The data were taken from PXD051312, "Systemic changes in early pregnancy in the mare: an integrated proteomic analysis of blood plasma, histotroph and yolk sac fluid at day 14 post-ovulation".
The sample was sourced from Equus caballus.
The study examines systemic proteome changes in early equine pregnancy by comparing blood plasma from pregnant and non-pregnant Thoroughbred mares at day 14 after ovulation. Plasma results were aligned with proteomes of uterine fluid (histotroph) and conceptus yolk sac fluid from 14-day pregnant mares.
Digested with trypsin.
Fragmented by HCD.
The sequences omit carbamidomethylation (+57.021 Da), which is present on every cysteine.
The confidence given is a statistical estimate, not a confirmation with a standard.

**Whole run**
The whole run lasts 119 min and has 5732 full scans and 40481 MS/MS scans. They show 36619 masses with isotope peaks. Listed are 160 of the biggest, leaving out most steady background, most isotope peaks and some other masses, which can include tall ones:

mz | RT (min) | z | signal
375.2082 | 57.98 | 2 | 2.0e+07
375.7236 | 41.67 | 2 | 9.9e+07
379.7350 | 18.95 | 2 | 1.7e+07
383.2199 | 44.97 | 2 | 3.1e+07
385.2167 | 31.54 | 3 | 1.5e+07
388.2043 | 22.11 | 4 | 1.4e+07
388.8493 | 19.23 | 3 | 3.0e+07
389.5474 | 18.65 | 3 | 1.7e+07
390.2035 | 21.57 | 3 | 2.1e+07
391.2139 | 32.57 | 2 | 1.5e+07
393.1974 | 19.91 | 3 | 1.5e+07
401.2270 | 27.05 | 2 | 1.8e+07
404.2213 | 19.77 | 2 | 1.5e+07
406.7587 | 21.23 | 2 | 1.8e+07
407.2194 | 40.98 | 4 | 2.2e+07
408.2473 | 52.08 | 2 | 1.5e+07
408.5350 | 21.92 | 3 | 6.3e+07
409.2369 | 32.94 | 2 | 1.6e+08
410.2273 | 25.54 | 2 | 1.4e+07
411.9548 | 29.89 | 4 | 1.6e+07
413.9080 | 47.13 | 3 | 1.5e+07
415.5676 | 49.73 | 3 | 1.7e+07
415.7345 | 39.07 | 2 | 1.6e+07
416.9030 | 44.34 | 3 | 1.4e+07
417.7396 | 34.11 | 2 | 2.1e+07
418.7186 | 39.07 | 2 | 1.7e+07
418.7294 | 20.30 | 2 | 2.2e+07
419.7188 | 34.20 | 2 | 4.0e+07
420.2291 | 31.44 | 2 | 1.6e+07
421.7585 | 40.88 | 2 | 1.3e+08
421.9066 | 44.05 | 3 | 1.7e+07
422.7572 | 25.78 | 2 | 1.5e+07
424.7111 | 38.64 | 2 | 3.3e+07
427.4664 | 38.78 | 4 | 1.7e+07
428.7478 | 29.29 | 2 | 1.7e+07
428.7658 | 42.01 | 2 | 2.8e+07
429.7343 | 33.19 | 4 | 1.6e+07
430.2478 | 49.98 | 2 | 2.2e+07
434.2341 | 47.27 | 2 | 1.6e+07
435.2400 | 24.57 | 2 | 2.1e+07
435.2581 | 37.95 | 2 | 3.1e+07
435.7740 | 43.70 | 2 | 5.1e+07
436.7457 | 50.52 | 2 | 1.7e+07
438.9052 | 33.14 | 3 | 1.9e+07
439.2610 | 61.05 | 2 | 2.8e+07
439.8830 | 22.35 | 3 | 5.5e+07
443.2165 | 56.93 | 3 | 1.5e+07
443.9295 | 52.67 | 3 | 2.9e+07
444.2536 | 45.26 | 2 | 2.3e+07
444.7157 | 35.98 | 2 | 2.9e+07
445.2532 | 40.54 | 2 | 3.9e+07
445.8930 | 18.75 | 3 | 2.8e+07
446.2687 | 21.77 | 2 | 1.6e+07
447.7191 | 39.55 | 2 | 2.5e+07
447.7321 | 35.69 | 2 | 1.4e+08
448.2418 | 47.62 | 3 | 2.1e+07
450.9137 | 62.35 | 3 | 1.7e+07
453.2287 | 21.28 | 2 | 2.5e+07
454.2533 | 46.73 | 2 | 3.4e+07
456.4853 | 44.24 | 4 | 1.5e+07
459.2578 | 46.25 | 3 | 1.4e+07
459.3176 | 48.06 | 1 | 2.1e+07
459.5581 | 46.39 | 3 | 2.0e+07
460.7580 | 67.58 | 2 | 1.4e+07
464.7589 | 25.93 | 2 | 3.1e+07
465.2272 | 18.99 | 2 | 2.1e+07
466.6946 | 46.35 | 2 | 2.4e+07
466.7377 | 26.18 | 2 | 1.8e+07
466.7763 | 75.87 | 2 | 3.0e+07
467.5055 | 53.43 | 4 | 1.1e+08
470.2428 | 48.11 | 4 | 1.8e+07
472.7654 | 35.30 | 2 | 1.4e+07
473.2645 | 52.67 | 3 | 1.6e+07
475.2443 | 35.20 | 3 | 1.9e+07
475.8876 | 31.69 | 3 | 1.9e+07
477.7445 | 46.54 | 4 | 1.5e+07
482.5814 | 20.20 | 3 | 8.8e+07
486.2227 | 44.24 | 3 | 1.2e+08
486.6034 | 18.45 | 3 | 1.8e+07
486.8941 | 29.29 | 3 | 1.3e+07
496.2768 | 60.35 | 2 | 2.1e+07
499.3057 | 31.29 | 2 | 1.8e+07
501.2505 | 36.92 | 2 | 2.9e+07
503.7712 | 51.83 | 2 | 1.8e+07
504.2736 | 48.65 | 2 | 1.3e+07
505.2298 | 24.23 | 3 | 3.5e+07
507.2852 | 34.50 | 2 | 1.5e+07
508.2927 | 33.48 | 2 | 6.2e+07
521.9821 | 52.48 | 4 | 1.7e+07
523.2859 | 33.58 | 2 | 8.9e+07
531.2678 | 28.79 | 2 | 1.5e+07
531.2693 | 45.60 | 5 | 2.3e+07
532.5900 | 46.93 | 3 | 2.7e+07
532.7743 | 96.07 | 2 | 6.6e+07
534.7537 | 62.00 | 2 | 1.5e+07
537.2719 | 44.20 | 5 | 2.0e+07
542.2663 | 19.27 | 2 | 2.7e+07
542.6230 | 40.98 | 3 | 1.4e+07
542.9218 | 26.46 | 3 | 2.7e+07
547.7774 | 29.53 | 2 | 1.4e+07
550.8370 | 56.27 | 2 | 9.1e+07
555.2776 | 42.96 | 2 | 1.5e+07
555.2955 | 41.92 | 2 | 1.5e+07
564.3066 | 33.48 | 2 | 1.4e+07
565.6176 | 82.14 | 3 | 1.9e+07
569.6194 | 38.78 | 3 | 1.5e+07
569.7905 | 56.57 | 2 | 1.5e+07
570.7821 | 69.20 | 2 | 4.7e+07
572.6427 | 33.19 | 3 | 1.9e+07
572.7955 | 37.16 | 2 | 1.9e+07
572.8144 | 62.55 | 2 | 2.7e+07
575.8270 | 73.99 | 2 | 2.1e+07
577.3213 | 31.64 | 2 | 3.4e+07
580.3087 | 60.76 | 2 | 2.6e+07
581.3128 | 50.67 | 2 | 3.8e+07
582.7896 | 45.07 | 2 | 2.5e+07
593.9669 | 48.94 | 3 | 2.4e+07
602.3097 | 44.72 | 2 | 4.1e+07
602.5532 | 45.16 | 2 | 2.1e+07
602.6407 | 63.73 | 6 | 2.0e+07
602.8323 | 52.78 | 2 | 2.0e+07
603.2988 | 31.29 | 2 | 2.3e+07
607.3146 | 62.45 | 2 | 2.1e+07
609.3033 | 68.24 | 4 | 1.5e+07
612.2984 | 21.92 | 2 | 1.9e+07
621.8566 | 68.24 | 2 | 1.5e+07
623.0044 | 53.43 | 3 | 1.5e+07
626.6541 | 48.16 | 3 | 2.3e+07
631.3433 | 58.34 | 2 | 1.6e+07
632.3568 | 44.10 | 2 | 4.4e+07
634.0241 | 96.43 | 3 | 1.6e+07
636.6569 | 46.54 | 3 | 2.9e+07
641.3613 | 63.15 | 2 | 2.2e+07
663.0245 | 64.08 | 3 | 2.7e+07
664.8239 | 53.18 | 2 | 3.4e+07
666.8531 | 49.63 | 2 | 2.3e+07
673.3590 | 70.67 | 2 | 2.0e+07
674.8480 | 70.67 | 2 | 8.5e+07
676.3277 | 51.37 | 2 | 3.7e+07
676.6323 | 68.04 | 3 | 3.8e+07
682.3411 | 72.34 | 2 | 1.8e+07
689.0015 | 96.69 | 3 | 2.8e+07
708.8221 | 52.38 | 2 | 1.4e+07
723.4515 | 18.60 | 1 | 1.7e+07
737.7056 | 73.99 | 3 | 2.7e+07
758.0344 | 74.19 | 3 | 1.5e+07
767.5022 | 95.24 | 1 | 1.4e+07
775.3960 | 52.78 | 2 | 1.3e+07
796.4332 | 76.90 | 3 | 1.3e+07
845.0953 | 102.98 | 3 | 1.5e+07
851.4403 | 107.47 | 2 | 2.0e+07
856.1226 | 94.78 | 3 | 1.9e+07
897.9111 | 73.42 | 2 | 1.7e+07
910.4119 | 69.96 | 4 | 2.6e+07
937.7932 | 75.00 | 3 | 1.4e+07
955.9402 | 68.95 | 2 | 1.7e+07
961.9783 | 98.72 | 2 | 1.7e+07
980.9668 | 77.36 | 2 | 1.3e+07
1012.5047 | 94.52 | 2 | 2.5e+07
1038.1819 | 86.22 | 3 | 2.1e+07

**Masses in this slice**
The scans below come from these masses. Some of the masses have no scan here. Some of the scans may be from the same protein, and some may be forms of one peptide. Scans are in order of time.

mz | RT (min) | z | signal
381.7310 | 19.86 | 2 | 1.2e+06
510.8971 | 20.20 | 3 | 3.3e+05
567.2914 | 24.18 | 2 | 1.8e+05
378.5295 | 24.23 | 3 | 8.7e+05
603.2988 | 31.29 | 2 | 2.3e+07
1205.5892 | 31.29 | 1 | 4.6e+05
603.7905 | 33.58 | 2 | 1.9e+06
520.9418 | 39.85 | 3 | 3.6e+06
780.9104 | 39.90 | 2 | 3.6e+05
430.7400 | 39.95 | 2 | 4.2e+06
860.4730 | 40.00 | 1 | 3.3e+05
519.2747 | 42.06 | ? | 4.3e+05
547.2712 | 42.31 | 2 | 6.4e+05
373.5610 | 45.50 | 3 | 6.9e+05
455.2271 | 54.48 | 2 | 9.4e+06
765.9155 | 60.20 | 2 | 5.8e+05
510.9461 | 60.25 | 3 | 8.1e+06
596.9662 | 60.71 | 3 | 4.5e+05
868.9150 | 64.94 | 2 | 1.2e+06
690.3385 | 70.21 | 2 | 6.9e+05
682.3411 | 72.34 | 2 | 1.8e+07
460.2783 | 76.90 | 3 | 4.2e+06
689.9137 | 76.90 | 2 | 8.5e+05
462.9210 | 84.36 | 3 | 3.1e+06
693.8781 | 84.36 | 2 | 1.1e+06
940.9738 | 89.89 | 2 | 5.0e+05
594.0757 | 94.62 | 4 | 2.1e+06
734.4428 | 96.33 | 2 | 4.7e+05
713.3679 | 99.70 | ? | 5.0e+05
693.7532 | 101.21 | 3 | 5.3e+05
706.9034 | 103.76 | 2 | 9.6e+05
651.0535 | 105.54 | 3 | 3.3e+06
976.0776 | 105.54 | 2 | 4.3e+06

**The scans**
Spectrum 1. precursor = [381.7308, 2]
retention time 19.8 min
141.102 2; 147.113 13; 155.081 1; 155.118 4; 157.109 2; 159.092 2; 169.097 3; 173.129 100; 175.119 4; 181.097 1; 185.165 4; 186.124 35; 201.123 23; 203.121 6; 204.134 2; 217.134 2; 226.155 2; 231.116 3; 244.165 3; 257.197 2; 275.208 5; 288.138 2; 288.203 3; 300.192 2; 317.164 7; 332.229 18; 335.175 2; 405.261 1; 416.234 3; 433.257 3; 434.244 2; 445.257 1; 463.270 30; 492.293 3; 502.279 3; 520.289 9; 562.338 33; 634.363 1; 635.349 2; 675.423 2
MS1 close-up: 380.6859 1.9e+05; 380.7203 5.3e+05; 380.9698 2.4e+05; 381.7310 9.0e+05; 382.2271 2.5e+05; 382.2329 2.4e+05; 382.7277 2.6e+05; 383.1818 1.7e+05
Likeliest peptide: SLVMGKK
Estimated confidence: 0.99
From: Pseudouridine 5'-phosphatase (PUDP, F6Q1R8)
Fragment matches: 147.113: y1; 275.208: y2; 332.229: y3; 463.270: y4; 562.338: y5; 675.423: y6; 201.123: b2; 300.192: b3; 257.197: y2-H2O; 445.257: y4-H2O; 173.129: a2; 186.124: int GK; 203.121: int VM-CO; 231.116: int VM; 288.138: int VMG; 317.164: int MGK; 416.234: int VMGK

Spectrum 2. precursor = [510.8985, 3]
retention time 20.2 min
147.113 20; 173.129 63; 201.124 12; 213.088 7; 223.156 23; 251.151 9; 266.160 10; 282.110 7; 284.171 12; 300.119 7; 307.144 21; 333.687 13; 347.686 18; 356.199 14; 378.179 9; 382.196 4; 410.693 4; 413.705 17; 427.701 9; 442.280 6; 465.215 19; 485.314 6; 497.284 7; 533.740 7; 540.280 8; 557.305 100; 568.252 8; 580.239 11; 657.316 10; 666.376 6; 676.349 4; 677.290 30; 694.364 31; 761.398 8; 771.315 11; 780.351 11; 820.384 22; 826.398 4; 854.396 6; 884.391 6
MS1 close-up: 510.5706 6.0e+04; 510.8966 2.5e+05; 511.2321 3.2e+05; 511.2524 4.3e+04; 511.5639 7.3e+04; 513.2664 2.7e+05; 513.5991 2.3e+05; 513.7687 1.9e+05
Likeliest peptide: RTIADHCPDSACK
Estimated confidence: 0.99
From: Catenin alpha-1 (CTNNA1, A0A9L0RRN9)
Fragment matches: 147.113: y1; 307.144: y2; 378.179: y3; 465.215: y4; 580.239: y5; 677.290: y6; 442.280: b4; 557.305: b5; 694.364: b6; 347.686: b6(2+); 854.396: b7; 427.701: b7(2+); 533.740: b9(2+); 282.110: y5-NH3(2+); 540.280: b5-NH3; 676.349: b6-H2O; 568.252: b10-H2O(2+); 826.398: a7; 213.088: int PD; 300.119: int PDS

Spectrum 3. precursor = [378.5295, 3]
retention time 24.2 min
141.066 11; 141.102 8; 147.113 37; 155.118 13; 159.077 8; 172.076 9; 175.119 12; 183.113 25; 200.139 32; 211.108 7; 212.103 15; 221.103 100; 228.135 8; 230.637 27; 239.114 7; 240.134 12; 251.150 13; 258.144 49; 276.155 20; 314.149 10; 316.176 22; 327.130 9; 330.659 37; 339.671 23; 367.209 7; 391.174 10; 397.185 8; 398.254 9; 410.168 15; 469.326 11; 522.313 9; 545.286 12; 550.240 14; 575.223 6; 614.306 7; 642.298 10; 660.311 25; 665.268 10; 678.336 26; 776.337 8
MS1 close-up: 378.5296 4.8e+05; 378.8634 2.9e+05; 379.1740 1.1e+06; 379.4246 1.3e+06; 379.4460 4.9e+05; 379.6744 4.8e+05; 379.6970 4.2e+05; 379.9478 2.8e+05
Likeliest peptide: LNIDTRNCK
Estimated confidence: 0.98
From: Actin-related protein 2 (ACTR2, F6WM79)
Fragment matches: 147.113: y1; 678.336: y5; 339.671: y5(2+); 397.185: y6(2+); 228.135: b2; 776.337: y6-NH3; 211.108: b2-NH3; 200.139: a2

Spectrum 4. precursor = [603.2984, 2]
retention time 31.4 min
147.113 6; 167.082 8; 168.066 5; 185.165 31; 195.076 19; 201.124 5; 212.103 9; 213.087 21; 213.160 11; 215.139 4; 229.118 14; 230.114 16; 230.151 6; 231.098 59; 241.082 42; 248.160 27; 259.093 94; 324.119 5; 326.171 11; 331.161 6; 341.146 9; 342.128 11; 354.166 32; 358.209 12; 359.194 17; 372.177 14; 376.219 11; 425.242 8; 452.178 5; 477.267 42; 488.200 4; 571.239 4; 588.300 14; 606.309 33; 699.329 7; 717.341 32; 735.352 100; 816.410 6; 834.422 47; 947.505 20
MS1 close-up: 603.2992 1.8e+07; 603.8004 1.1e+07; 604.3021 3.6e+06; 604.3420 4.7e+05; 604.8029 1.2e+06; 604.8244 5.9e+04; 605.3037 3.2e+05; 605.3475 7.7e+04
Likeliest peptide: EELVEETQTK
Estimated confidence: 0.99
From: Pseudouridine 5'-phosphatase (PUDP, F6Q1R8)
Fragment matches: 147.113: y1; 248.160: y2; 376.219: y3; 477.267: y4; 606.309: y5; 735.352: y6; 834.422: y7; 947.505: y8; 259.093: b2; 372.177: b3; 230.151: y2-H2O; 358.209: y3-H2O; 359.194: y3-NH3; 588.300: y5-H2O; 717.341: y6-H2O; 816.410: y7-H2O; 241.082: b2-H2O; 354.166: b3-H2O; 231.098: a2; 185.165: int LV-CO; 201.124: int VE-CO; 212.103: int TQ-H2O; 213.160: int LV; 229.118: int VE; 230.114: int TQ; 331.161: int TQT; 488.200: int EETQ

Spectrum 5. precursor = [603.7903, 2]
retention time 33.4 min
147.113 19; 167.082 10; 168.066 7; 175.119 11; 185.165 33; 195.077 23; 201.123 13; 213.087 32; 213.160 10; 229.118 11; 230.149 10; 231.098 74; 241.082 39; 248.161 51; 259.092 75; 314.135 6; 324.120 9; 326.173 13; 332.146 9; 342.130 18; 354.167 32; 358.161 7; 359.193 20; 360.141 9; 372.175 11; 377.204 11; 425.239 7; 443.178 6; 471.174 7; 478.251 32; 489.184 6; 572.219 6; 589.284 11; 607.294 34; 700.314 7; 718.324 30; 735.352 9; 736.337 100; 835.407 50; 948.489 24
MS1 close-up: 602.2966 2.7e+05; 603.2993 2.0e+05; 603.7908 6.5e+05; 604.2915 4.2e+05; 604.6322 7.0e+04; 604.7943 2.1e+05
Compared with scan 4, this peptide measures about 0.98 Da heavier. Recurring here: that scan's b2, b3, y1 and y2. Shifted by that mass: that scan's y3 to 377.204, y4 to 478.251, y5 to 607.294, y6 to 736.337, y7 to 835.407.
Likeliest peptide: EELVEETQ[Deamidated]TK
Estimated confidence: 0.99
From: Pseudouridine 5'-phosphatase (PUDP, F6Q1R8)
Fragment matches: 147.113: y1; 248.161: y2; 377.204: y3; 478.251: y4; 607.294: y5; 736.337: y6; 835.407: y7; 948.489: y8; 259.092: b2; 372.175: b3; 230.149: y2-H2O; 359.193: y3-H2O; 589.284: y5-H2O; 718.324: y6-H2O; 241.082: b2-H2O; 354.167: b3-H2O; 231.098: a2; 185.165: int LV-CO; 201.123: int VE-CO; 213.160: int LV; 229.118: int VE; 314.135: int TQ[Deamidated]T-H2O; 332.146: int TQ[Deamidated]T; 342.130: int EET-H2O; 358.161: int VEE; 360.141: int EET; 489.184: int EETQ[Deamidated]

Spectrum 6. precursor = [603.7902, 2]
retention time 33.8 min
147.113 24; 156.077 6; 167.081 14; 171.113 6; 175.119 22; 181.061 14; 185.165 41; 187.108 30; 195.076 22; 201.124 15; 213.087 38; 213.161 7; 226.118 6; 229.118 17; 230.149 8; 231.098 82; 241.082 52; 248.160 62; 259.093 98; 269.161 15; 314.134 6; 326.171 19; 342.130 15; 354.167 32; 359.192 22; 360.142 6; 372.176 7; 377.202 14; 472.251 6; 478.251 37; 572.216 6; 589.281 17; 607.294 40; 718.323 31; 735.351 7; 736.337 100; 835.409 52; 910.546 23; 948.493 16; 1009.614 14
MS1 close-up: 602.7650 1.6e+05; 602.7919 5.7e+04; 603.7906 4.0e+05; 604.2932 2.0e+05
The same precursor as scan 5 and at about the same time. The peaks in common include that scan's y1, y2, y3, y4, y5, y6, y7 and y8.
Likeliest peptide: EELVEETQ[Deamidated]TK
Estimated confidence: 0.99
From: Pseudouridine 5'-phosphatase (PUDP, F6Q1R8)
Fragment matches: 147.113: y1; 248.160: y2; 377.202: y3; 478.251: y4; 607.294: y5; 736.337: y6; 835.409: y7; 948.493: y8; 259.093: b2; 372.176: b3; 230.149: y2-H2O; 359.192: y3-H2O; 589.281: y5-H2O; 718.323: y6-H2O; 241.082: b2-H2O; 354.167: b3-H2O; 231.098: a2; 185.165: int LV-CO; 201.124: int VE-CO; 213.161: int LV; 229.118: int VE; 342.130: int EET-H2O; 360.142: int EET

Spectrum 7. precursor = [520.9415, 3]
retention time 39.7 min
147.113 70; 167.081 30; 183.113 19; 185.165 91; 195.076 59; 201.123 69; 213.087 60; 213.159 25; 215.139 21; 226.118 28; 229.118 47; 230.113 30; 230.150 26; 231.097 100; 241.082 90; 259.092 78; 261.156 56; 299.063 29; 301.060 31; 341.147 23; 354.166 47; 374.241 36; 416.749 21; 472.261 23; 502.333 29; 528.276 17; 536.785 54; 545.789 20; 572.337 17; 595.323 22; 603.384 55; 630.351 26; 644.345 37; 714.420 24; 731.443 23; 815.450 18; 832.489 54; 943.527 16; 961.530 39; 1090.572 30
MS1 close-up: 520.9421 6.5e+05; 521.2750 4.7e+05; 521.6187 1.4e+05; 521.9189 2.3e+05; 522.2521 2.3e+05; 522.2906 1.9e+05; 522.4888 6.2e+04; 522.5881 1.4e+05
Against scan 4, the neutral mass is about 355.22 Da heavier. The peaks in common include that scan's b2 and y1. Shifted by that mass: scan 4's y2 to 603.384 (y5 here), y3 to 731.443 (y6 here), y4 to 832.489 (y7 here), y5 to 961.530 (y8 here), y6 to 1090.572 (y9 here).
Likeliest peptide: EELVEETQTKLNK
Estimated confidence: 0.99
From: Pseudouridine 5'-phosphatase (PUDP, F6Q1R8)
Fragment matches: 147.113: y1; 261.156: y2; 374.241: y3; 502.333: y4; 603.384: y5; 731.443: y6; 832.489: y7; 416.749: y7(2+); 961.530: y8; 1090.572: y9; 545.789: y9(2+); 595.323: y10(2+); 259.092: b2; 714.420: y6-NH3; 943.527: y8-H2O; 472.261: y8-H2O(2+); 536.785: y9-H2O(2+); 241.082: b2-H2O; 354.166: b3-H2O; 231.097: a2; 185.165: int LV-CO; 201.123: int VE-CO; 213.159: int LV; 229.118: int VE; 230.113: int TQ; 230.150: int TK

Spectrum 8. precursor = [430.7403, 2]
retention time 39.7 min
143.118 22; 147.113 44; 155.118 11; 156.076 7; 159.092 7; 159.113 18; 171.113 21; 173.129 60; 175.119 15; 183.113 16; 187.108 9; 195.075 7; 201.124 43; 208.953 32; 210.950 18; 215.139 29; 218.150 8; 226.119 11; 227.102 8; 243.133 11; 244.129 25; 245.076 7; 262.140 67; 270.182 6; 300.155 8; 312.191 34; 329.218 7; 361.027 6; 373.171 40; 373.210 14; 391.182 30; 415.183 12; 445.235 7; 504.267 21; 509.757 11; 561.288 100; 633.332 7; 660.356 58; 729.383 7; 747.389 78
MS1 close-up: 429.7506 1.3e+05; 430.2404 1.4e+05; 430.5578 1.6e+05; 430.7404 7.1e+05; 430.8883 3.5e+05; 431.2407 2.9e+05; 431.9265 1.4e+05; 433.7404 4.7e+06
Likeliest peptide: LSVGLEDK
Estimated confidence: 0.99
From: Cystathionine gamma-lyase (CTH, A0A9L0R180)
Fragment matches: 147.113: y1; 262.140: y2; 391.182: y3; 504.267: y4; 561.288: y5; 660.356: y6; 747.389: y7; 201.124: b2; 244.129: y2-H2O; 373.171: y3-H2O; 729.383: y7-H2O; 183.113: b2-H2O; 173.129: a2; 143.118: int GL-CO; 159.113: int SV-CO; 171.113: int GL; 187.108: int SV; 215.139: int LE-CO; 243.133: int LE; 245.076: int ED; 270.182: int VGL; 300.155: int GLE; 415.183: int GLED

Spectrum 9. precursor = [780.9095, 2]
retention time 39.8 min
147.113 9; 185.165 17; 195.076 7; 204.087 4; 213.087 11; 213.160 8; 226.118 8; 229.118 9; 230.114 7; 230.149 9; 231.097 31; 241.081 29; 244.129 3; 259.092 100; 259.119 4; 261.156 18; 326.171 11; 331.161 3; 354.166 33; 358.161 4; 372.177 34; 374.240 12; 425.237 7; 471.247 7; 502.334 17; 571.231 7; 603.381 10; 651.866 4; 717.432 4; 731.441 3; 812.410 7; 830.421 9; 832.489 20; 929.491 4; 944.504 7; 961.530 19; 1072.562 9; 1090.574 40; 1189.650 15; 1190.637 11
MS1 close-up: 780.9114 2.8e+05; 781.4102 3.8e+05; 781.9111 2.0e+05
The same neutral mass as scan 7, at another charge and at about the same time. The peaks in common include that scan's y2, y3, y4, y5, y6, y7, y8 and y9.
Likeliest peptide: EELVEETQTKLNK
Estimated confidence: 0.99
From: Pseudouridine 5'-phosphatase (PUDP, F6Q1R8)
Fragment matches: 147.113: y1; 261.156: y2; 374.240: y3; 502.334: y4; 603.381: y5; 731.441: y6; 832.489: y7; 961.530: y8; 1090.574: y9; 1189.650: y10; 651.866: y11(2+); 259.092: b2; 372.177: b3; 471.247: b4; 244.129: y2-NH3; 944.504: y8-NH3; 1072.562: y9-H2O; 241.081: b2-H2O; 354.166: b3-H2O; 231.097: a2; 185.165: int LV-CO; 213.160: int LV; 229.118: int VE; 230.114: int TQ; 230.149: int TK; 331.161: int TQT; 358.161: int VEE

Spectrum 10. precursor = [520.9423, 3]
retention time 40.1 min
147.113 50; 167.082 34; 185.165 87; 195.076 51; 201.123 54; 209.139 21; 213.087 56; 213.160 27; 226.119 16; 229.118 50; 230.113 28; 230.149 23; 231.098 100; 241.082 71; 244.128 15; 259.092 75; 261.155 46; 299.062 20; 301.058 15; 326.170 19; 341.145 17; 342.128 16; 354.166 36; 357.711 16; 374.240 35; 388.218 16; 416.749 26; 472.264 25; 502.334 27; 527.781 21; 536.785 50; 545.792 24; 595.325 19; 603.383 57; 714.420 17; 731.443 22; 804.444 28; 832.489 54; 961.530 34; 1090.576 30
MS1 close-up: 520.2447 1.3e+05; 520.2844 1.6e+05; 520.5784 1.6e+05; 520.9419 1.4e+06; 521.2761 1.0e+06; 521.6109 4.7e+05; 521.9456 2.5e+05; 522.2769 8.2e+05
Same neutral mass as scan 9, in a different charge state and at about the same time. Recurring here: scan 9's y2, y3, y4, y5, y6, y7, y8 and y9.
Likeliest peptide: EELVEETQTKLNK
Estimated confidence: 0.99
From: Pseudouridine 5'-phosphatase (PUDP, F6Q1R8)
Fragment matches: 147.113: y1; 261.155: y2; 374.240: y3; 502.334: y4; 603.383: y5; 731.443: y6; 832.489: y7; 416.749: y7(2+); 961.530: y8; 1090.576: y9; 545.792: y9(2+); 595.325: y10(2+); 259.092: b2; 244.128: y2-NH3; 714.420: y6-NH3; 357.711: y6-NH3(2+); 472.264: y8-H2O(2+); 536.785: y9-H2O(2+); 241.082: b2-H2O; 354.166: b3-H2O; 231.098: a2; 185.165: int LV-CO; 201.123: int VE-CO; 213.160: int LV; 229.118: int VE; 230.113: int TQ; 230.149: int TK

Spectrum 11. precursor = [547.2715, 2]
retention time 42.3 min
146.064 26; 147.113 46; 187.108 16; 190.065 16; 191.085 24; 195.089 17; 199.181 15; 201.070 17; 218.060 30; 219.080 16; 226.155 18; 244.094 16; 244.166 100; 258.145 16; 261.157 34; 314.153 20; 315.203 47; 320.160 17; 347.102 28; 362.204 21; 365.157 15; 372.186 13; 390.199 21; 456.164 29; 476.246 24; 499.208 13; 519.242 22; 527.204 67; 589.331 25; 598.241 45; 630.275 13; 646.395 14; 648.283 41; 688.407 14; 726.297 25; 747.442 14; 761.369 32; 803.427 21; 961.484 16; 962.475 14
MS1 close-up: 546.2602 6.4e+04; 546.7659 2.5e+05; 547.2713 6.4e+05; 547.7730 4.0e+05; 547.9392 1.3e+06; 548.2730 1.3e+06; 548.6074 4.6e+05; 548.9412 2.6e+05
Likeliest peptide: CGETAFIAPK
Estimated confidence: 0.95
From: Bifunctional phosphoribosylaminoimidazole carboxylase/phosphoribosylaminoimidazole succinocarboxamide synthetase (PAICS, A0A9L0S927)
Fragment matches: 147.113: y1; 244.166: y2; 315.203: y3; 646.395: y6; 747.442: y7; 218.060: b2; 347.102: b3; 226.155: y2-H2O; 190.065: a2; 320.160: int TAF
Further peaks fit a co-eluting peptide: HGTCAAQLDVLNSQK (3+, m/z 547.94): 195.089: b2; 362.204: y3; 456.164: b4; 476.246: y4; 527.204: b5; 589.331: y5; 598.241: b6; 726.297: b7; 803.427: y7

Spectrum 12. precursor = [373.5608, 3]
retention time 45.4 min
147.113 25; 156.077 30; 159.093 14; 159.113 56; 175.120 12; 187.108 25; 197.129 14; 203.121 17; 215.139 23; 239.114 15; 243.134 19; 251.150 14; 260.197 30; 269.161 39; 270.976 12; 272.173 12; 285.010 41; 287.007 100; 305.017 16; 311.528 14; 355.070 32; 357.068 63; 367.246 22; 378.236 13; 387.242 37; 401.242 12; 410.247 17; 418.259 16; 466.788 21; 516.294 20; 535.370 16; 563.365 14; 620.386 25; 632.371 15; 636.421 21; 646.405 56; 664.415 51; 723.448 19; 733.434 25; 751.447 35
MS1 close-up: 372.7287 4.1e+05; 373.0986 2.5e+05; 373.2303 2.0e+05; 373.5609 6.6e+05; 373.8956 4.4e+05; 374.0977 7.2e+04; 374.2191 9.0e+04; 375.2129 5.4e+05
Likeliest peptide: VSPLRPVTHL
Estimated confidence: 0.65
From: Pseudouridine 5'-phosphatase (PUDP, F6Q1R8), if the peptide is right
Fragment matches: 269.161: y2; 418.259: y7(2+); 466.788: y8(2+); 311.528: y8(3+); 187.108: b2; 251.150: y2-H2O; 159.113: a2

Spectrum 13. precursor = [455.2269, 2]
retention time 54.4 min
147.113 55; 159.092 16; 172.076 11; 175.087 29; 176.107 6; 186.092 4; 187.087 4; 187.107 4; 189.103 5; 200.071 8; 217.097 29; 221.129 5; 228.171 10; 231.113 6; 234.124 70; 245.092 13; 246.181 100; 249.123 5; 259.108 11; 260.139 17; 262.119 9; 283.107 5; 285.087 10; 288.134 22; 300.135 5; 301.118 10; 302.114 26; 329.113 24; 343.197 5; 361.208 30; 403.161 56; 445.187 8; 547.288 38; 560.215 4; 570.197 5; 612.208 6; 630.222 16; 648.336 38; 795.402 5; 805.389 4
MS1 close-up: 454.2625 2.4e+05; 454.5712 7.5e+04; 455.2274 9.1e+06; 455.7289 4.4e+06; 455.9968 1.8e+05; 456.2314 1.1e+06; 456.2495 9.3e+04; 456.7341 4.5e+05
Likeliest peptide: NFTWDVK
Estimated confidence: 0.99
From: Pseudouridine 5'-phosphatase (PUDP, F6Q1R8)
Fragment matches: 147.113: y1; 246.181: y2; 361.208: y3; 547.288: y4; 648.336: y5; 795.402: y6; 262.119: b2; 228.171: y2-H2O; 343.197: y3-H2O; 245.092: b2-NH3; 234.124: a2; 221.129: int FT-CO; 231.113: int FT-H2O; 249.123: int FT; 260.139: int TW-CO; 288.134: int TW; 302.114: int WD; 403.161: int TWD; 159.092: imm(W)

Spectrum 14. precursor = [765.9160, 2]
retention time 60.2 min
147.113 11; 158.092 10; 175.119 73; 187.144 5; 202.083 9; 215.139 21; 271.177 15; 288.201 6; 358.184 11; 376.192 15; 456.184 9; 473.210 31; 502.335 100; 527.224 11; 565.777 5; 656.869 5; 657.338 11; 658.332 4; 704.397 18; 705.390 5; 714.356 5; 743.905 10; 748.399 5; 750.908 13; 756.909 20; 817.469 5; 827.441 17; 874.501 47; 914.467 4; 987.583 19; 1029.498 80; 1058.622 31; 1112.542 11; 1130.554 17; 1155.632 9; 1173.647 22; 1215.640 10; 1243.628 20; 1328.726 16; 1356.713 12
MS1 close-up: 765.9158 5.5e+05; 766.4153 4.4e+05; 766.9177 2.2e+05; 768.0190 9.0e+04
Likeliest peptide: SNRDALGISDTLIR
Estimated confidence: 0.99
From: Cystathionine gamma-lyase (CTH, A0A9L0R180)
Fragment matches: 175.119: y1; 288.201: y2; 502.335: y4; 704.397: y6; 817.469: y7; 874.501: y8; 987.583: y9; 1058.622: y10; 1173.647: y11; 202.083: b2; 358.184: b3; 473.210: b4; 657.338: b6; 714.356: b7; 827.441: b8; 914.467: b9; 1029.498: b10; 1130.554: b11; 565.777: b11(2+); 1243.628: b12; 1356.713: b13; 158.092: y1-NH3; 271.177: y2-NH3; 1155.632: y11-H2O; 656.869: y12-NH3(2+); 456.184: b4-NH3; 527.224: b5-NH3; 1112.542: b11-H2O; 1215.640: a12; 1328.726: a13; 756.909: precursor-H2O(2+); 187.144: int TL-CO; 215.139: int TL

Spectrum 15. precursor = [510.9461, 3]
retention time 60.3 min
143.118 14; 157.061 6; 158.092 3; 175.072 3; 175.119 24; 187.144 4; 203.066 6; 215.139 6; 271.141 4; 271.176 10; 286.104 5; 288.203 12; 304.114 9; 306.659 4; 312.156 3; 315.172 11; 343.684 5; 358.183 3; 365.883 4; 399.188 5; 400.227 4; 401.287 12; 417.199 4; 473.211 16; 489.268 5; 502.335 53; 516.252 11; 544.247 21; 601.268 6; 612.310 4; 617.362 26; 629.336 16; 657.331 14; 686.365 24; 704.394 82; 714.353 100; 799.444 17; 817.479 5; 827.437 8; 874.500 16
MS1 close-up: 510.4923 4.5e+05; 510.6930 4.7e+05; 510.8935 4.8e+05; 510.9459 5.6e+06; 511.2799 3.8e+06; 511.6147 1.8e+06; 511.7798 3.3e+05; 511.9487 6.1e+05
The same neutral mass as scan 14, at another charge and at about the same time. The peaks in common include that scan's b7, b8, y1, y2, y4, y6, y7 and y8.
Likeliest peptide: SNRDALGISDTLIR
Estimated confidence: 0.99
From: Cystathionine gamma-lyase (CTH, A0A9L0R180)
Fragment matches: 175.119: y1; 288.203: y2; 401.287: y3; 502.335: y4; 617.362: y5; 704.394: y6; 817.479: y7; 874.500: y8; 358.183: b3; 473.211: b4; 544.247: b5; 657.331: b6; 714.353: b7; 827.437: b8; 158.092: y1-NH3; 271.176: y2-NH3; 516.252: a5; 629.336: a6; 799.444: a8; 175.072: int SD-CO; 187.144: int TL-CO; 203.066: int SD; 215.139: int TL; 286.104: int SDT-H2O; 304.114: int SDT; 417.199: int ISDT

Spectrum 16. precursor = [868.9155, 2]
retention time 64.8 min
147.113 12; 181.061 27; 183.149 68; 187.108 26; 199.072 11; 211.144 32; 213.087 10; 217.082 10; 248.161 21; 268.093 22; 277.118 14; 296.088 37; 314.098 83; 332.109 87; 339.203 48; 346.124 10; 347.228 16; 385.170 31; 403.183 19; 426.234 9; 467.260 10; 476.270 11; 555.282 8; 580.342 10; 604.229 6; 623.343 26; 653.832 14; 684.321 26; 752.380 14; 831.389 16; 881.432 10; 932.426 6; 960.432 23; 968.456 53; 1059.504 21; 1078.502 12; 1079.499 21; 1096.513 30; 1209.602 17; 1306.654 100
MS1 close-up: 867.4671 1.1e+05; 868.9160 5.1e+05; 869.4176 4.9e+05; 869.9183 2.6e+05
Likeliest peptide: ESDVPLQSEEFEVTK
Estimated confidence: 0.99
From: Myeloid derived growth factor (DPP9, A0A5F5Q248)
Fragment matches: 147.113: y1; 248.161: y2; 347.228: y3; 476.270: y4; 623.343: y5; 752.380: y6; 881.432: y7; 968.456: y8; 1096.513: y9; 1209.602: y10; 1306.654: y11; 653.832: y11(2+); 217.082: b2; 332.109: b3; 1078.502: y9-H2O; 1079.499: y9-NH3; 199.072: b2-H2O; 314.098: b3-H2O; 183.149: int PL-CO; 211.144: int PL; 277.118: int EF; 339.203: int PLQ; 346.124: int SEE; 426.234: int PLQS; 684.321: int PLQSEE

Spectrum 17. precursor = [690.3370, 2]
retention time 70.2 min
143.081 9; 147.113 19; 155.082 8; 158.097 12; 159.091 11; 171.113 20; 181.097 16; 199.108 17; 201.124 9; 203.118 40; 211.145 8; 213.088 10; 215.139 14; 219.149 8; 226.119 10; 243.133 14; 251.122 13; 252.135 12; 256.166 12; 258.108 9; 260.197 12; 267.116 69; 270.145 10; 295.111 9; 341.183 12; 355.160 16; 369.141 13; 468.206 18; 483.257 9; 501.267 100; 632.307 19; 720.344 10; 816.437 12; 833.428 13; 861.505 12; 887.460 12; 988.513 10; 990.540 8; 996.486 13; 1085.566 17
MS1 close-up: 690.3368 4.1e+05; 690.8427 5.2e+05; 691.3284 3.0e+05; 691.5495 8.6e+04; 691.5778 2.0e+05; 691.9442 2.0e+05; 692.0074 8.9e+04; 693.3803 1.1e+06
Likeliest peptide: M[Oxidation]FPTAALMPGAEK
Estimated confidence: 0.99
From: Pseudouridine 5'-phosphatase (PUDP, F6Q1R8)
Fragment matches: 147.113: y1; 501.267: y5; 632.307: y6; 887.460: y9; 988.513: y10; 1085.566: y11; 295.111: b2; 483.257: y5-H2O; 267.116: a2; 143.081: int AA; 155.082: int PG; 171.113: int PT-CO; 181.097: int PT-H2O; 199.108: int PT; 226.119: int PGA; 252.135: int PTA-H2O; 256.166: int AAL; 258.108: int GAE; 270.145: int PTA; 341.183: int PTAA; 355.160: int PGAE

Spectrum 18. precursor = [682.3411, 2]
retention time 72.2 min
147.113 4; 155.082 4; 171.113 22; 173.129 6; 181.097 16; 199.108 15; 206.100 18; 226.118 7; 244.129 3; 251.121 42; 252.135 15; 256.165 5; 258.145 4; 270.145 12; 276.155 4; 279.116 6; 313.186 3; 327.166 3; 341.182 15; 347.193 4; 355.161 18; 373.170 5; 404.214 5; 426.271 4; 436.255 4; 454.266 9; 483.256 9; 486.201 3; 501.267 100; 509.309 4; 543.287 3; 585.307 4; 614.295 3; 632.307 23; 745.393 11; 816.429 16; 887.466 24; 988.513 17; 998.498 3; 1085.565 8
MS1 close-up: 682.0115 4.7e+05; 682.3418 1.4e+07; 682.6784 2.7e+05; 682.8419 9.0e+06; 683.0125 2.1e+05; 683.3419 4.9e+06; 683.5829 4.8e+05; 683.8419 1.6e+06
Against scan 17, this peptide measures about 15.99 Da lighter. Recurring here: scan 17's y1, y5, y6, y9, y10 and y11. Moved by the same mass: scan 17's b2 to 279.116.
Likeliest peptide: MFPTAALMPGAEK
Estimated confidence: 0.99
From: Pseudouridine 5'-phosphatase (PUDP, F6Q1R8)
Fragment matches: 147.113: y1; 276.155: y2; 347.193: y3; 404.214: y4; 501.267: y5; 632.307: y6; 745.393: y7; 816.429: y8; 887.466: y9; 988.513: y10; 1085.565: y11; 543.287: y11(2+); 279.116: b2; 258.145: y2-H2O; 483.256: y5-H2O; 614.295: y6-H2O; 251.121: a2; 155.082: int PG; 171.113: int PT-CO; 181.097: int PT-H2O; 199.108: int PT; 226.118: int PGA; 244.129: int TAA; 252.135: int PTA-H2O; 256.165: int AAL; 270.145: int PTA; 341.182: int PTAA; 355.161: int PGAE; 454.266: int PTAAL; 585.307: int PTAALM

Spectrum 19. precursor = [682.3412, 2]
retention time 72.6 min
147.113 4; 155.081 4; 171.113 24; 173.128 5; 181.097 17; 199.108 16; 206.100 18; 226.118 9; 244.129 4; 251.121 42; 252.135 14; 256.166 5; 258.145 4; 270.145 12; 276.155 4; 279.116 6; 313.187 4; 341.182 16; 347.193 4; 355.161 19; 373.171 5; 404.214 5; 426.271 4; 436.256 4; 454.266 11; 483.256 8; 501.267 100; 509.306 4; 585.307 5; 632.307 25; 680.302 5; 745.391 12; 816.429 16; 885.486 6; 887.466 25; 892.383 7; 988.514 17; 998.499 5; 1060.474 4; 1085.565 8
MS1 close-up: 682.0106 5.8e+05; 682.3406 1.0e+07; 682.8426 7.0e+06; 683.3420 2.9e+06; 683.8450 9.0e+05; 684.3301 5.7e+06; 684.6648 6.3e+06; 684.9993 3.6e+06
Same precursor as scan 18 and at about the same time. Shared peaks include scan 18's y4, y5, y6, y7, y8, y9, y10 and y11.
Likeliest peptide: MFPTAALMPGAEK
Estimated confidence: 0.99
From: Pseudouridine 5'-phosphatase (PUDP, F6Q1R8)
Fragment matches: 147.113: y1; 276.155: y2; 347.193: y3; 404.214: y4; 501.267: y5; 632.307: y6; 745.391: y7; 816.429: y8; 887.466: y9; 988.514: y10; 1085.565: y11; 279.116: b2; 258.145: y2-H2O; 483.256: y5-H2O; 251.121: a2; 155.081: int PG; 171.113: int PT-CO; 181.097: int PT-H2O; 199.108: int PT; 226.118: int PGA; 244.129: int TAA; 252.135: int PTA-H2O; 256.166: int AAL; 270.145: int PTA; 341.182: int PTAA; 355.161: int PGAE; 454.266: int PTAAL; 585.307: int PTAALM
Further peaks fit a co-eluting peptide: KGFIGPGIDVPAPDMSTGER (3+, m/z 682.01): 680.302: y6; 885.486: b9; 892.383: y8; 1060.474: y10

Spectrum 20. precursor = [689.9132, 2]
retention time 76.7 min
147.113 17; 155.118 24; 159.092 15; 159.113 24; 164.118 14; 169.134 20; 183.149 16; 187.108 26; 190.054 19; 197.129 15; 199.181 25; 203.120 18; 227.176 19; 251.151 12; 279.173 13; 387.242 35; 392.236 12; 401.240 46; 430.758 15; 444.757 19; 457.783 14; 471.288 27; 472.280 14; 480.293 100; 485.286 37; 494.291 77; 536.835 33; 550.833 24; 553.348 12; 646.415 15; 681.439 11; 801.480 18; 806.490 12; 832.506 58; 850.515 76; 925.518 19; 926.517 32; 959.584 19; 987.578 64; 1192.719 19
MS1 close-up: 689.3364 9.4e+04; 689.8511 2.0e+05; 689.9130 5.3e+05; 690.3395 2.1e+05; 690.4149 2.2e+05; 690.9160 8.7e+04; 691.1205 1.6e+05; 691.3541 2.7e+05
Likeliest peptide: VSPLRPVTHLLF
Estimated confidence: 0.70
From: Pseudouridine 5'-phosphatase (PUDP, F6Q1R8), if the peptide is right
Fragment matches: 279.173: y2; 1192.719: y10; 187.108: b2; 553.348: b5; 850.515: b8; 987.578: b9; 494.291: b9(2+); 550.833: b10(2+); 832.506: b8-H2O; 485.286: b9-H2O(2+); 159.113: a2; 959.584: a9

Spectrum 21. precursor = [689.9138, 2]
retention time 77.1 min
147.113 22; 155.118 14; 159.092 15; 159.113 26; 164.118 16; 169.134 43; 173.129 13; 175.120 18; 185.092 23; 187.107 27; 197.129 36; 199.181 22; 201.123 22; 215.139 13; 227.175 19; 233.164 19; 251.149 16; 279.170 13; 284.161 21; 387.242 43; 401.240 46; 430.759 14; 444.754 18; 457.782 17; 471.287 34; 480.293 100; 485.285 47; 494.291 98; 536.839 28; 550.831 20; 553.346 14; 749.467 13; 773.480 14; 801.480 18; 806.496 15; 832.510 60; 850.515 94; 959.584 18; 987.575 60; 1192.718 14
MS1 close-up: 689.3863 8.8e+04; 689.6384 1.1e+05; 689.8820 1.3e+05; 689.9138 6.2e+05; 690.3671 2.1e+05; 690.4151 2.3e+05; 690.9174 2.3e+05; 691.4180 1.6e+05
Likeliest peptide: VSPLRPVTHLLF
Estimated confidence: 0.99
From: Pseudouridine 5'-phosphatase (PUDP, F6Q1R8)
Fragment matches: 279.170: y2; 1192.718: y10; 187.107: b2; 284.161: b3; 553.346: b5; 749.467: b7; 850.515: b8; 987.575: b9; 494.291: b9(2+); 550.831: b10(2+); 832.510: b8-H2O; 485.285: b9-H2O(2+); 159.113: a2; 959.584: a9; 169.134: int PV-CO; 173.129: int VT-CO; 185.092: int SP; 197.129: int PV; 199.181: int LL-CO; 201.123: int VT; 227.175: int LL; 251.149: int HL

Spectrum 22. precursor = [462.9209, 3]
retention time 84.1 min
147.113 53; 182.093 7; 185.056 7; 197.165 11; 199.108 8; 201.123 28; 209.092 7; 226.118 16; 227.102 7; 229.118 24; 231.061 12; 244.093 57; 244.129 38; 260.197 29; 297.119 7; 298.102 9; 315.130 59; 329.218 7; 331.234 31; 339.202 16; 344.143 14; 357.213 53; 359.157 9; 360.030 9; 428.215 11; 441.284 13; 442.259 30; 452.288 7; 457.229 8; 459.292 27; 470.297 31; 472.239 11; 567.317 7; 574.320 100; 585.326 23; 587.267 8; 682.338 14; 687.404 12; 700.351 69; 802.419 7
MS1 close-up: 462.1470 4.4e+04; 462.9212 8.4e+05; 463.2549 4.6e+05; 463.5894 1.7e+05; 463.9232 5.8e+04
Likeliest peptide: KDLLDDLDQALK
Estimated confidence: 0.99
From: Cystathionine gamma-lyase (CTH, A0A9L0R180)
Fragment matches: 147.113: y1; 260.197: y2; 331.234: y3; 459.292: y4; 574.320: y5; 687.404: y6; 244.129: b2; 357.213: b3; 470.297: b4; 585.326: b5; 700.351: b6; 441.284: y4-H2O; 226.118: b2-H2O; 227.102: b2-NH3; 339.202: b3-H2O; 452.288: b4-H2O; 567.317: b5-H2O; 682.338: b6-H2O; 329.218: a3; 201.123: int DL-CO; 229.118: int DL; 231.061: int DD; 244.093: int DQ; 315.130: int DQA; 344.143: int LDD; 428.215: int LDQA; 457.229: int DLLD

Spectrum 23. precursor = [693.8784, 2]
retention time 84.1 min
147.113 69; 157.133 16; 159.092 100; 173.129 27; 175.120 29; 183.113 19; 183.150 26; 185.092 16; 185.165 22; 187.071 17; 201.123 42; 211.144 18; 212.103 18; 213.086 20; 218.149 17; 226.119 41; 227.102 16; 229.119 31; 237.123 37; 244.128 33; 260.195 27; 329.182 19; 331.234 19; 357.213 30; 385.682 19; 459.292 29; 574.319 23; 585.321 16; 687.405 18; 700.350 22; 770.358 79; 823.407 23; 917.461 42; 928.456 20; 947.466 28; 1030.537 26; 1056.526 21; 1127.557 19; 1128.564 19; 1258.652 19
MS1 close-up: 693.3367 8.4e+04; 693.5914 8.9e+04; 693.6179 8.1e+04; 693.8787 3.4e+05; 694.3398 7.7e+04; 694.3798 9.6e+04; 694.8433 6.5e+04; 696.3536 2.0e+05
The same neutral mass as scan 22, in a different charge state and at about the same time. Shared peaks include that scan's b5, b6, y1, y2, y3, y4, y5 and y6.
Likeliest peptide: KDLLDDLDQALK
Estimated confidence: 0.99
From: Cystathionine gamma-lyase (CTH, A0A9L0R180)
Fragment matches: 147.113: y1; 260.195: y2; 331.234: y3; 459.292: y4; 574.319: y5; 687.405: y6; 917.461: y8; 1030.537: y9; 1258.652: y11; 244.128: b2; 357.213: b3; 585.321: b5; 700.350: b6; 928.456: b8; 1056.526: b9; 1127.557: b10; 226.119: b2-H2O; 227.102: b2-NH3; 201.123: int DL-CO; 229.119: int DL; 1128.564: b10 iso1

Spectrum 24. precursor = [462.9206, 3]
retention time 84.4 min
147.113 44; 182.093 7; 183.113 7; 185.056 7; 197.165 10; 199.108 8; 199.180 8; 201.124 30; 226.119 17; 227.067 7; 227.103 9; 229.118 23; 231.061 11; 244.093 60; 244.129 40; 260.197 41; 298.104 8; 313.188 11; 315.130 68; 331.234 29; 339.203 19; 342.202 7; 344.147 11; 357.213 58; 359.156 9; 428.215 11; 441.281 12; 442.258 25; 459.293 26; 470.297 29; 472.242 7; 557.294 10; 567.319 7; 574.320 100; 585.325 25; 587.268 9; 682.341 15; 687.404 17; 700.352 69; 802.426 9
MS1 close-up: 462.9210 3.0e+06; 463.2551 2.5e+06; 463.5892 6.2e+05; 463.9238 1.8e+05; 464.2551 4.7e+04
Same precursor as scan 22 and at about the same time. Shared peaks include scan 22's b5, b6, y1, y2, y3, y4, y5 and y6.
Likeliest peptide: KDLLDDLDQALK
Estimated confidence: 0.99
From: Cystathionine gamma-lyase (CTH, A0A9L0R180)
Fragment matches: 147.113: y1; 260.197: y2; 331.234: y3; 459.293: y4; 574.320: y5; 687.404: y6; 802.426: y7; 244.129: b2; 357.213: b3; 470.297: b4; 585.325: b5; 700.352: b6; 441.281: y4-H2O; 557.294: y5-NH3; 226.119: b2-H2O; 227.103: b2-NH3; 339.203: b3-H2O; 567.319: b5-H2O; 682.341: b6-H2O; 201.124: int DL-CO; 229.118: int DL; 231.061: int DD; 244.093: int DQ; 313.188: int QAL; 315.130: int DQA; 342.202: int DLL; 344.147: int LDD; 428.215: int LDQA

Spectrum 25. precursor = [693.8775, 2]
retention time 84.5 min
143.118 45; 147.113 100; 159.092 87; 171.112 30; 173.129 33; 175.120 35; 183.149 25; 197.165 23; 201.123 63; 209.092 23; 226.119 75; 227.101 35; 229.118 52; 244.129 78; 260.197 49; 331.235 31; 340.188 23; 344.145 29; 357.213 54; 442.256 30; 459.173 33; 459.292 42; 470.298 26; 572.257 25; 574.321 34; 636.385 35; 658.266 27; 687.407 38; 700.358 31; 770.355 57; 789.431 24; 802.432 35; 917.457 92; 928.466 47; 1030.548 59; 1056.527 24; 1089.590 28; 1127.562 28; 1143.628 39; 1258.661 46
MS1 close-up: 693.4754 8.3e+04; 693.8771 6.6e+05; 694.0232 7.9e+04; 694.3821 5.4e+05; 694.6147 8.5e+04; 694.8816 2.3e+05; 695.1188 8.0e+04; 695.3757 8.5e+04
The same neutral mass as scan 22, at another charge and at about the same time. Recurring here: scan 22's b4, b6, y1, y2, y3, y4, y5 and y6.
Likeliest peptide: KDLLDDLDQALK
Estimated confidence: 0.99
From: Cystathionine gamma-lyase (CTH, A0A9L0R180)
Fragment matches: 147.113: y1; 260.197: y2; 331.235: y3; 459.292: y4; 574.321: y5; 687.407: y6; 802.432: y7; 917.457: y8; 1030.548: y9; 1143.628: y10; 1258.661: y11; 244.129: b2; 357.213: b3; 470.298: b4; 700.358: b6; 928.466: b8; 1056.527: b9; 1127.562: b10; 226.119: b2-H2O; 227.101: b2-NH3; 340.188: b3-NH3; 201.123: int DL-CO; 229.118: int DL; 344.145: int LDD; 459.173: int DDLD

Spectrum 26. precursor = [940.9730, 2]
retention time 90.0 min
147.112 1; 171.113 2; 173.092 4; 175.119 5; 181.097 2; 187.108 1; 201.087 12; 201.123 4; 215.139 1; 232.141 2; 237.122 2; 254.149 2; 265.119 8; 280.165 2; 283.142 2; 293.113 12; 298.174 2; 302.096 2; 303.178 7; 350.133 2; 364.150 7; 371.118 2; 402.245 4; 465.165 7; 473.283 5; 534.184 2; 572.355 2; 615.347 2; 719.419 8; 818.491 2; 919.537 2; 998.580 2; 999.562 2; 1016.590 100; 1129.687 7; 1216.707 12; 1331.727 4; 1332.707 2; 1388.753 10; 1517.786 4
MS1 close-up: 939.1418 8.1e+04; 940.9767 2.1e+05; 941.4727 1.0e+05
Likeliest peptide: AEYEGDSIPTVFVAVAGR
Estimated confidence: 0.99
From: Bifunctional phosphoribosylaminoimidazole carboxylase/phosphoribosylaminoimidazole succinocarboxamide synthetase (PAICS, A0A9L0S927)
Fragment matches: 175.119: y1; 232.141: y2; 303.178: y3; 402.245: y4; 473.283: y5; 572.355: y6; 719.419: y7; 818.491: y8; 919.537: y9; 1016.590: y10; 1129.687: y11; 1216.707: y12; 1331.727: y13; 1388.753: y14; 1517.786: y15; 201.087: b2; 364.150: b3; 998.580: y10-H2O; 999.562: y10-NH3; 173.092: a2; 171.113: int VA; 201.123: int SI; 265.119: int EY-CO; 280.165: int SIP-H2O; 293.113: int EY; 298.174: int SIP; 302.096: int EGD; 350.133: int YEG; 465.165: int YEGD; 615.347: int PTVFVA

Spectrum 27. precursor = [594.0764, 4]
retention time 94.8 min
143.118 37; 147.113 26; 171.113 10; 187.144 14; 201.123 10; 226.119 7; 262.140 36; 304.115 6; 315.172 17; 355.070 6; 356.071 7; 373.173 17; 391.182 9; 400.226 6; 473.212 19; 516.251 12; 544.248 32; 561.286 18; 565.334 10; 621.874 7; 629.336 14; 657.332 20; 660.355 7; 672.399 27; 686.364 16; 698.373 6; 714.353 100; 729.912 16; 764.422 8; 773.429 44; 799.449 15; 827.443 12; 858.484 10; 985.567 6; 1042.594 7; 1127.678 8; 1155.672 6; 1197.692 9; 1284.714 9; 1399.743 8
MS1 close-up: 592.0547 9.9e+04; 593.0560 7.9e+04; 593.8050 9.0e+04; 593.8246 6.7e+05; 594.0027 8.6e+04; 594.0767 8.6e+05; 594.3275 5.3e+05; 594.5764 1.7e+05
Likeliest peptide: SNRDALGISDTLIRLSVGLEDK via the M+1 peak
Estimated confidence: 0.99
From: Cystathionine gamma-lyase (CTH, A0A9L0R180)
Fragment matches: 147.113: y1; 262.140: y2; 391.182: y3; 561.286: y5; 660.355: y6; 565.334: y10(2+); 621.874: y11(2+); 672.399: y12(2+); 729.912: y13(2+); 773.429: y14(2+); 858.484: y16(2+); 473.212: b4; 544.248: b5; 657.332: b6; 714.353: b7; 827.443: b8; 373.173: y3-H2O; 764.422: y14-H2O(2+); 516.251: a5; 629.336: a6; 143.118: int LG-CO; 171.113: int LG; 201.123: int IS; 304.115: int SDT

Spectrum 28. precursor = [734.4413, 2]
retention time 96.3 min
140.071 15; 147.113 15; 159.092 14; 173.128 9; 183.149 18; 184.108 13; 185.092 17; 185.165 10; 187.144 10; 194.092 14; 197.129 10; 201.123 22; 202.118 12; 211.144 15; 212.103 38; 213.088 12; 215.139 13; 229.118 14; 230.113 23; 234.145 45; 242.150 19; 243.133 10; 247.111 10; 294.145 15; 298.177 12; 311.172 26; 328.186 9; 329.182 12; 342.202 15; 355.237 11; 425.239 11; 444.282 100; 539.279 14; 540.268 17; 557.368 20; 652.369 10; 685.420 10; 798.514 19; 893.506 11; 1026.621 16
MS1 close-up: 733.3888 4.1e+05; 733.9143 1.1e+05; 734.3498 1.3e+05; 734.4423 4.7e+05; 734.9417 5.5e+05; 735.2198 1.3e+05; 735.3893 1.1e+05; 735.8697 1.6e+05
Likeliest peptide: QTVIDILQLPISK
Estimated confidence: 0.99
From: Pseudouridine 5'-phosphatase (PUDP, F6Q1R8)
Fragment matches: 147.113: y1; 234.145: y2; 444.282: y4; 557.368: y5; 685.420: y6; 798.514: y7; 1026.621: y9; 230.113: b2; 329.182: b3; 212.103: b2-H2O; 213.088: b2-NH3; 311.172: b3-H2O; 425.239: b4-NH3; 539.279: b5-H2O; 540.268: b5-NH3; 652.369: b6-H2O; 893.506: b8-H2O; 202.118: a2; 173.128: int TV-CO; 183.149: int LP-CO; 201.123: int TV; 211.144: int LP; 229.118: int ID; 242.150: int LQ; 298.177: int PIS; 328.186: int VID; 342.202: int IDI; 355.237: int ILQ

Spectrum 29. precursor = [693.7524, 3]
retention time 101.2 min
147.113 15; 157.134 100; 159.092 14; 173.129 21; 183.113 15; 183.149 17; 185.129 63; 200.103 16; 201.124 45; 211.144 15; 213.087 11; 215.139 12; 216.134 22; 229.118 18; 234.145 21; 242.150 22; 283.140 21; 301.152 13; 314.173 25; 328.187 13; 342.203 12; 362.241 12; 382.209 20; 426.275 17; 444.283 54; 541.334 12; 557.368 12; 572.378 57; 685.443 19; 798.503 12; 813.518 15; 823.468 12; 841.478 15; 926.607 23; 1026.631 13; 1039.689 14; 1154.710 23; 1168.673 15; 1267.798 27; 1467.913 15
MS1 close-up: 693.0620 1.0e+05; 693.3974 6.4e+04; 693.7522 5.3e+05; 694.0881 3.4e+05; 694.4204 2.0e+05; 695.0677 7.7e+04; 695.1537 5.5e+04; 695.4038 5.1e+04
Likeliest peptide: not identified

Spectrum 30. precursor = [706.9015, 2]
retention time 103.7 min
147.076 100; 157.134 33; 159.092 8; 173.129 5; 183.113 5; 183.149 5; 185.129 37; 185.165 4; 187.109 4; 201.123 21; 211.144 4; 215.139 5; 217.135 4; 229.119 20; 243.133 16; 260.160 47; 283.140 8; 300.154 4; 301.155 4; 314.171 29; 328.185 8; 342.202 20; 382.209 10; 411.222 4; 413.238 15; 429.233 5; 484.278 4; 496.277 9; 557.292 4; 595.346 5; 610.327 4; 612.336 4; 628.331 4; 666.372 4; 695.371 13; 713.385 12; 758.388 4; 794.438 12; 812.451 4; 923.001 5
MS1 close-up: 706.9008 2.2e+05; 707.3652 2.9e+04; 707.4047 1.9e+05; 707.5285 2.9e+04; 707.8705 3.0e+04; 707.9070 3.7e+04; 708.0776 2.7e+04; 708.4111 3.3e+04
Likeliest peptide: ALEVAQTVIDILQ
Estimated confidence: 0.99
From: Pseudouridine 5'-phosphatase (PUDP, F6Q1R8)
Fragment matches: 147.076: y1; 260.160: y2; 185.129: b2; 314.171: b3; 413.238: b4; 484.278: b5; 612.336: b6; 713.385: b7; 812.451: b8; 243.133: y2-NH3; 695.371: b7-H2O; 794.438: b8-H2O; 157.134: a2; 173.129: int TV-CO; 183.113: int TV-H2O; 201.123: int TV; 229.119: int EV; 300.154: int EVA; 328.185: int VID; 342.202: int LEV; 429.233: int TVID

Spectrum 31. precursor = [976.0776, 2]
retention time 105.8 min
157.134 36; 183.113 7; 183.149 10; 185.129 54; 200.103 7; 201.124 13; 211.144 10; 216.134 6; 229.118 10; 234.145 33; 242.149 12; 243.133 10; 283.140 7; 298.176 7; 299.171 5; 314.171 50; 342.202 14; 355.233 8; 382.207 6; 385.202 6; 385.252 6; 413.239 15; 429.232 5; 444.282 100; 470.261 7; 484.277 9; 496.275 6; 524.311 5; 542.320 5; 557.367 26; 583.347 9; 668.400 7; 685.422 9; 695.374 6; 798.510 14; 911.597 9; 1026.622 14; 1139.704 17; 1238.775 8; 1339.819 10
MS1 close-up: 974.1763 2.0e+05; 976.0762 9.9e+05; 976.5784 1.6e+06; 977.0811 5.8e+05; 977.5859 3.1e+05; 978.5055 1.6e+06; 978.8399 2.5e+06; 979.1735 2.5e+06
Against scan 28, the neutral mass is about 483.27 Da heavier. Recurring here: scan 28's y2, y4, y5, y6, y7 and y9.
Likeliest peptide: ALEVAQTVIDILQLPISK
Estimated confidence: 0.99
From: Pseudouridine 5'-phosphatase (PUDP, F6Q1R8)
Fragment matches: 234.145: y2; 444.282: y4; 557.367: y5; 685.422: y6; 798.510: y7; 911.597: y8; 1026.622: y9; 1139.704: y10; 1238.775: y11; 1339.819: y12; 185.129: b2; 314.171: b3; 413.239: b4; 484.277: b5; 216.134: y2-H2O; 668.400: y6-NH3; 695.374: b7-H2O; 157.134: a2; 183.113: int TV-H2O; 183.149: int LP-CO; 200.103: int AQ; 201.124: int TV; 211.144: int LP; 229.118: int EV; 242.149: int LQ; 243.133: int LE; 298.176: int PIS; 299.171: int VAQ; 342.202: int LEV; 355.233: int ILQ; 429.232: int TVID; 470.261: int DILQ

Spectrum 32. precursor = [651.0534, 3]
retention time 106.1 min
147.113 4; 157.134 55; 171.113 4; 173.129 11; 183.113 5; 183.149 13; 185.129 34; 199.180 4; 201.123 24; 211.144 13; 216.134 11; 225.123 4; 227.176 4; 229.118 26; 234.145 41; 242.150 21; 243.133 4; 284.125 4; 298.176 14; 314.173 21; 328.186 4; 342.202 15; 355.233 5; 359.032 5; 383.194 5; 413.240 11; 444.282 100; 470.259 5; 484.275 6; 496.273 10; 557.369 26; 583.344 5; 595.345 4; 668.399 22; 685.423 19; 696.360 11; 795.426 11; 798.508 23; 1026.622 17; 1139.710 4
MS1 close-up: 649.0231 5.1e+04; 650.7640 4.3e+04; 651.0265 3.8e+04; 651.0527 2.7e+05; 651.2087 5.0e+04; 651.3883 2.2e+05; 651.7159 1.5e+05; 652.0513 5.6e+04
The same neutral mass as scan 31, in a different charge state and at about the same time. The peaks in common include that scan's b5, y2, y4, y5, y6, y7, y9 and y10.
Likeliest peptide: ALEVAQTVIDILQLPISK
Estimated confidence: 0.99
From: Pseudouridine 5'-phosphatase (PUDP, F6Q1R8)
Fragment matches: 147.113: y1; 234.145: y2; 444.282: y4; 557.369: y5; 685.423: y6; 798.508: y7; 1026.622: y9; 1139.710: y10; 185.129: b2; 314.173: b3; 413.240: b4; 484.275: b5; 216.134: y2-H2O; 668.399: y6-NH3; 696.360: b7-NH3; 795.426: b8-NH3; 157.134: a2; 171.113: int VA; 173.129: int TV-CO; 183.113: int TV-H2O; 183.149: int LP-CO; 199.180: int IL-CO; 201.123: int TV; 211.144: int LP; 225.123: int LE-H2O; 227.176: int IL; 229.118: int EV; 242.150: int LQ; 243.133: int LE; 298.176: int PIS; 328.186: int VID; 342.202: int LEV; 355.233: int ILQ; 470.259: int DILQ

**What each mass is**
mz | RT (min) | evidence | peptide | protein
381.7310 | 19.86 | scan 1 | SLVMGKK | PUDP
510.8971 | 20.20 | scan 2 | RTIADHCPDSACK | CTNNA1
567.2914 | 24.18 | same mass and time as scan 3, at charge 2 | LNIDTRNCK | ACTR2
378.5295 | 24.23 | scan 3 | LNIDTRNCK | ACTR2
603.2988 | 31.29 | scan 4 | EELVEETQTK | PUDP
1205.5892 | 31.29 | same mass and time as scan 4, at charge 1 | EELVEETQTK | PUDP
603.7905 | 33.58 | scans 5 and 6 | EELVEETQ[Deamidated]TK | PUDP
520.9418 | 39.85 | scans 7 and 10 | EELVEETQTKLNK | PUDP
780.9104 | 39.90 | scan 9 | EELVEETQTKLNK | PUDP
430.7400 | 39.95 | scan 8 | LSVGLEDK | CTH
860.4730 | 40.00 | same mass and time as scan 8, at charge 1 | LSVGLEDK | CTH
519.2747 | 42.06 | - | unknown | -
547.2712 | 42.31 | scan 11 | CGETAFIAPK | PAICS
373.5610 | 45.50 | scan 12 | VSPLRPVTHL (uncertain) | PUDP, if the peptide is right
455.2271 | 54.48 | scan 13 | NFTWDVK | PUDP
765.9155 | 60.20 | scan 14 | SNRDALGISDTLIR | CTH
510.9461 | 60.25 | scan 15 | SNRDALGISDTLIR | CTH
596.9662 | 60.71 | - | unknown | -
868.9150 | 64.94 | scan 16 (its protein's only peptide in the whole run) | ESDVPLQSEEFEVTK | DPP9 (rests on one peptide)
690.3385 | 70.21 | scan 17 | M[Oxidation]FPTAALMPGAEK | PUDP
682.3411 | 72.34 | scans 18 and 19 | MFPTAALMPGAEK | PUDP
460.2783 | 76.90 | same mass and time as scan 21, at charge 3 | VSPLRPVTHLLF | PUDP
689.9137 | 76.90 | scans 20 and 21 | VSPLRPVTHLLF | PUDP
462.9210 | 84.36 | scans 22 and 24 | KDLLDDLDQALK | CTH
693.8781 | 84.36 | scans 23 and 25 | KDLLDDLDQALK | CTH
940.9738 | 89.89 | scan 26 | AEYEGDSIPTVFVAVAGR | PAICS
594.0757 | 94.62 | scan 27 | SNRDALGISDTLIRLSVGLEDK via the M+1 peak | CTH
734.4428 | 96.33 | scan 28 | QTVIDILQLPISK | PUDP
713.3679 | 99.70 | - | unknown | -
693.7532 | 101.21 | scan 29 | unknown | -
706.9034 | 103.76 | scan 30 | ALEVAQTVIDILQ | PUDP
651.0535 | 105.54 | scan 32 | ALEVAQTVIDILQLPISK | PUDP
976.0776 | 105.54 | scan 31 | ALEVAQTVIDILQLPISK | PUDP

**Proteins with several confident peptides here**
- Scans 1, 4, 5, 6, 7, 9, 10, 13, 17, 18, 19, 21, 28, 30, 31 and 32: 9 peptides of Pseudouridine 5'-phosphatase (PUDP, F6Q1R8). These scans cover residues 5-16 and 43-100 of its 239 residues. Scans 12 and 20 may belong here too.
- Scans 8, 14, 15, 22, 23, 24, 25 and 27: 4 peptides of Cystathionine gamma-lyase (CTH, A0A9L0R180). These scans cover residues 389-422 of its 432 residues.
- Scans 11 and 26: 2 peptides of Bifunctional phosphoribosylaminoimidazole carboxylase/phosphoribosylaminoimidazole succinocarboxamide synthetase (PAICS, A0A9L0S927). These scans cover residues 242-251 and 475-492 of its 586 residues.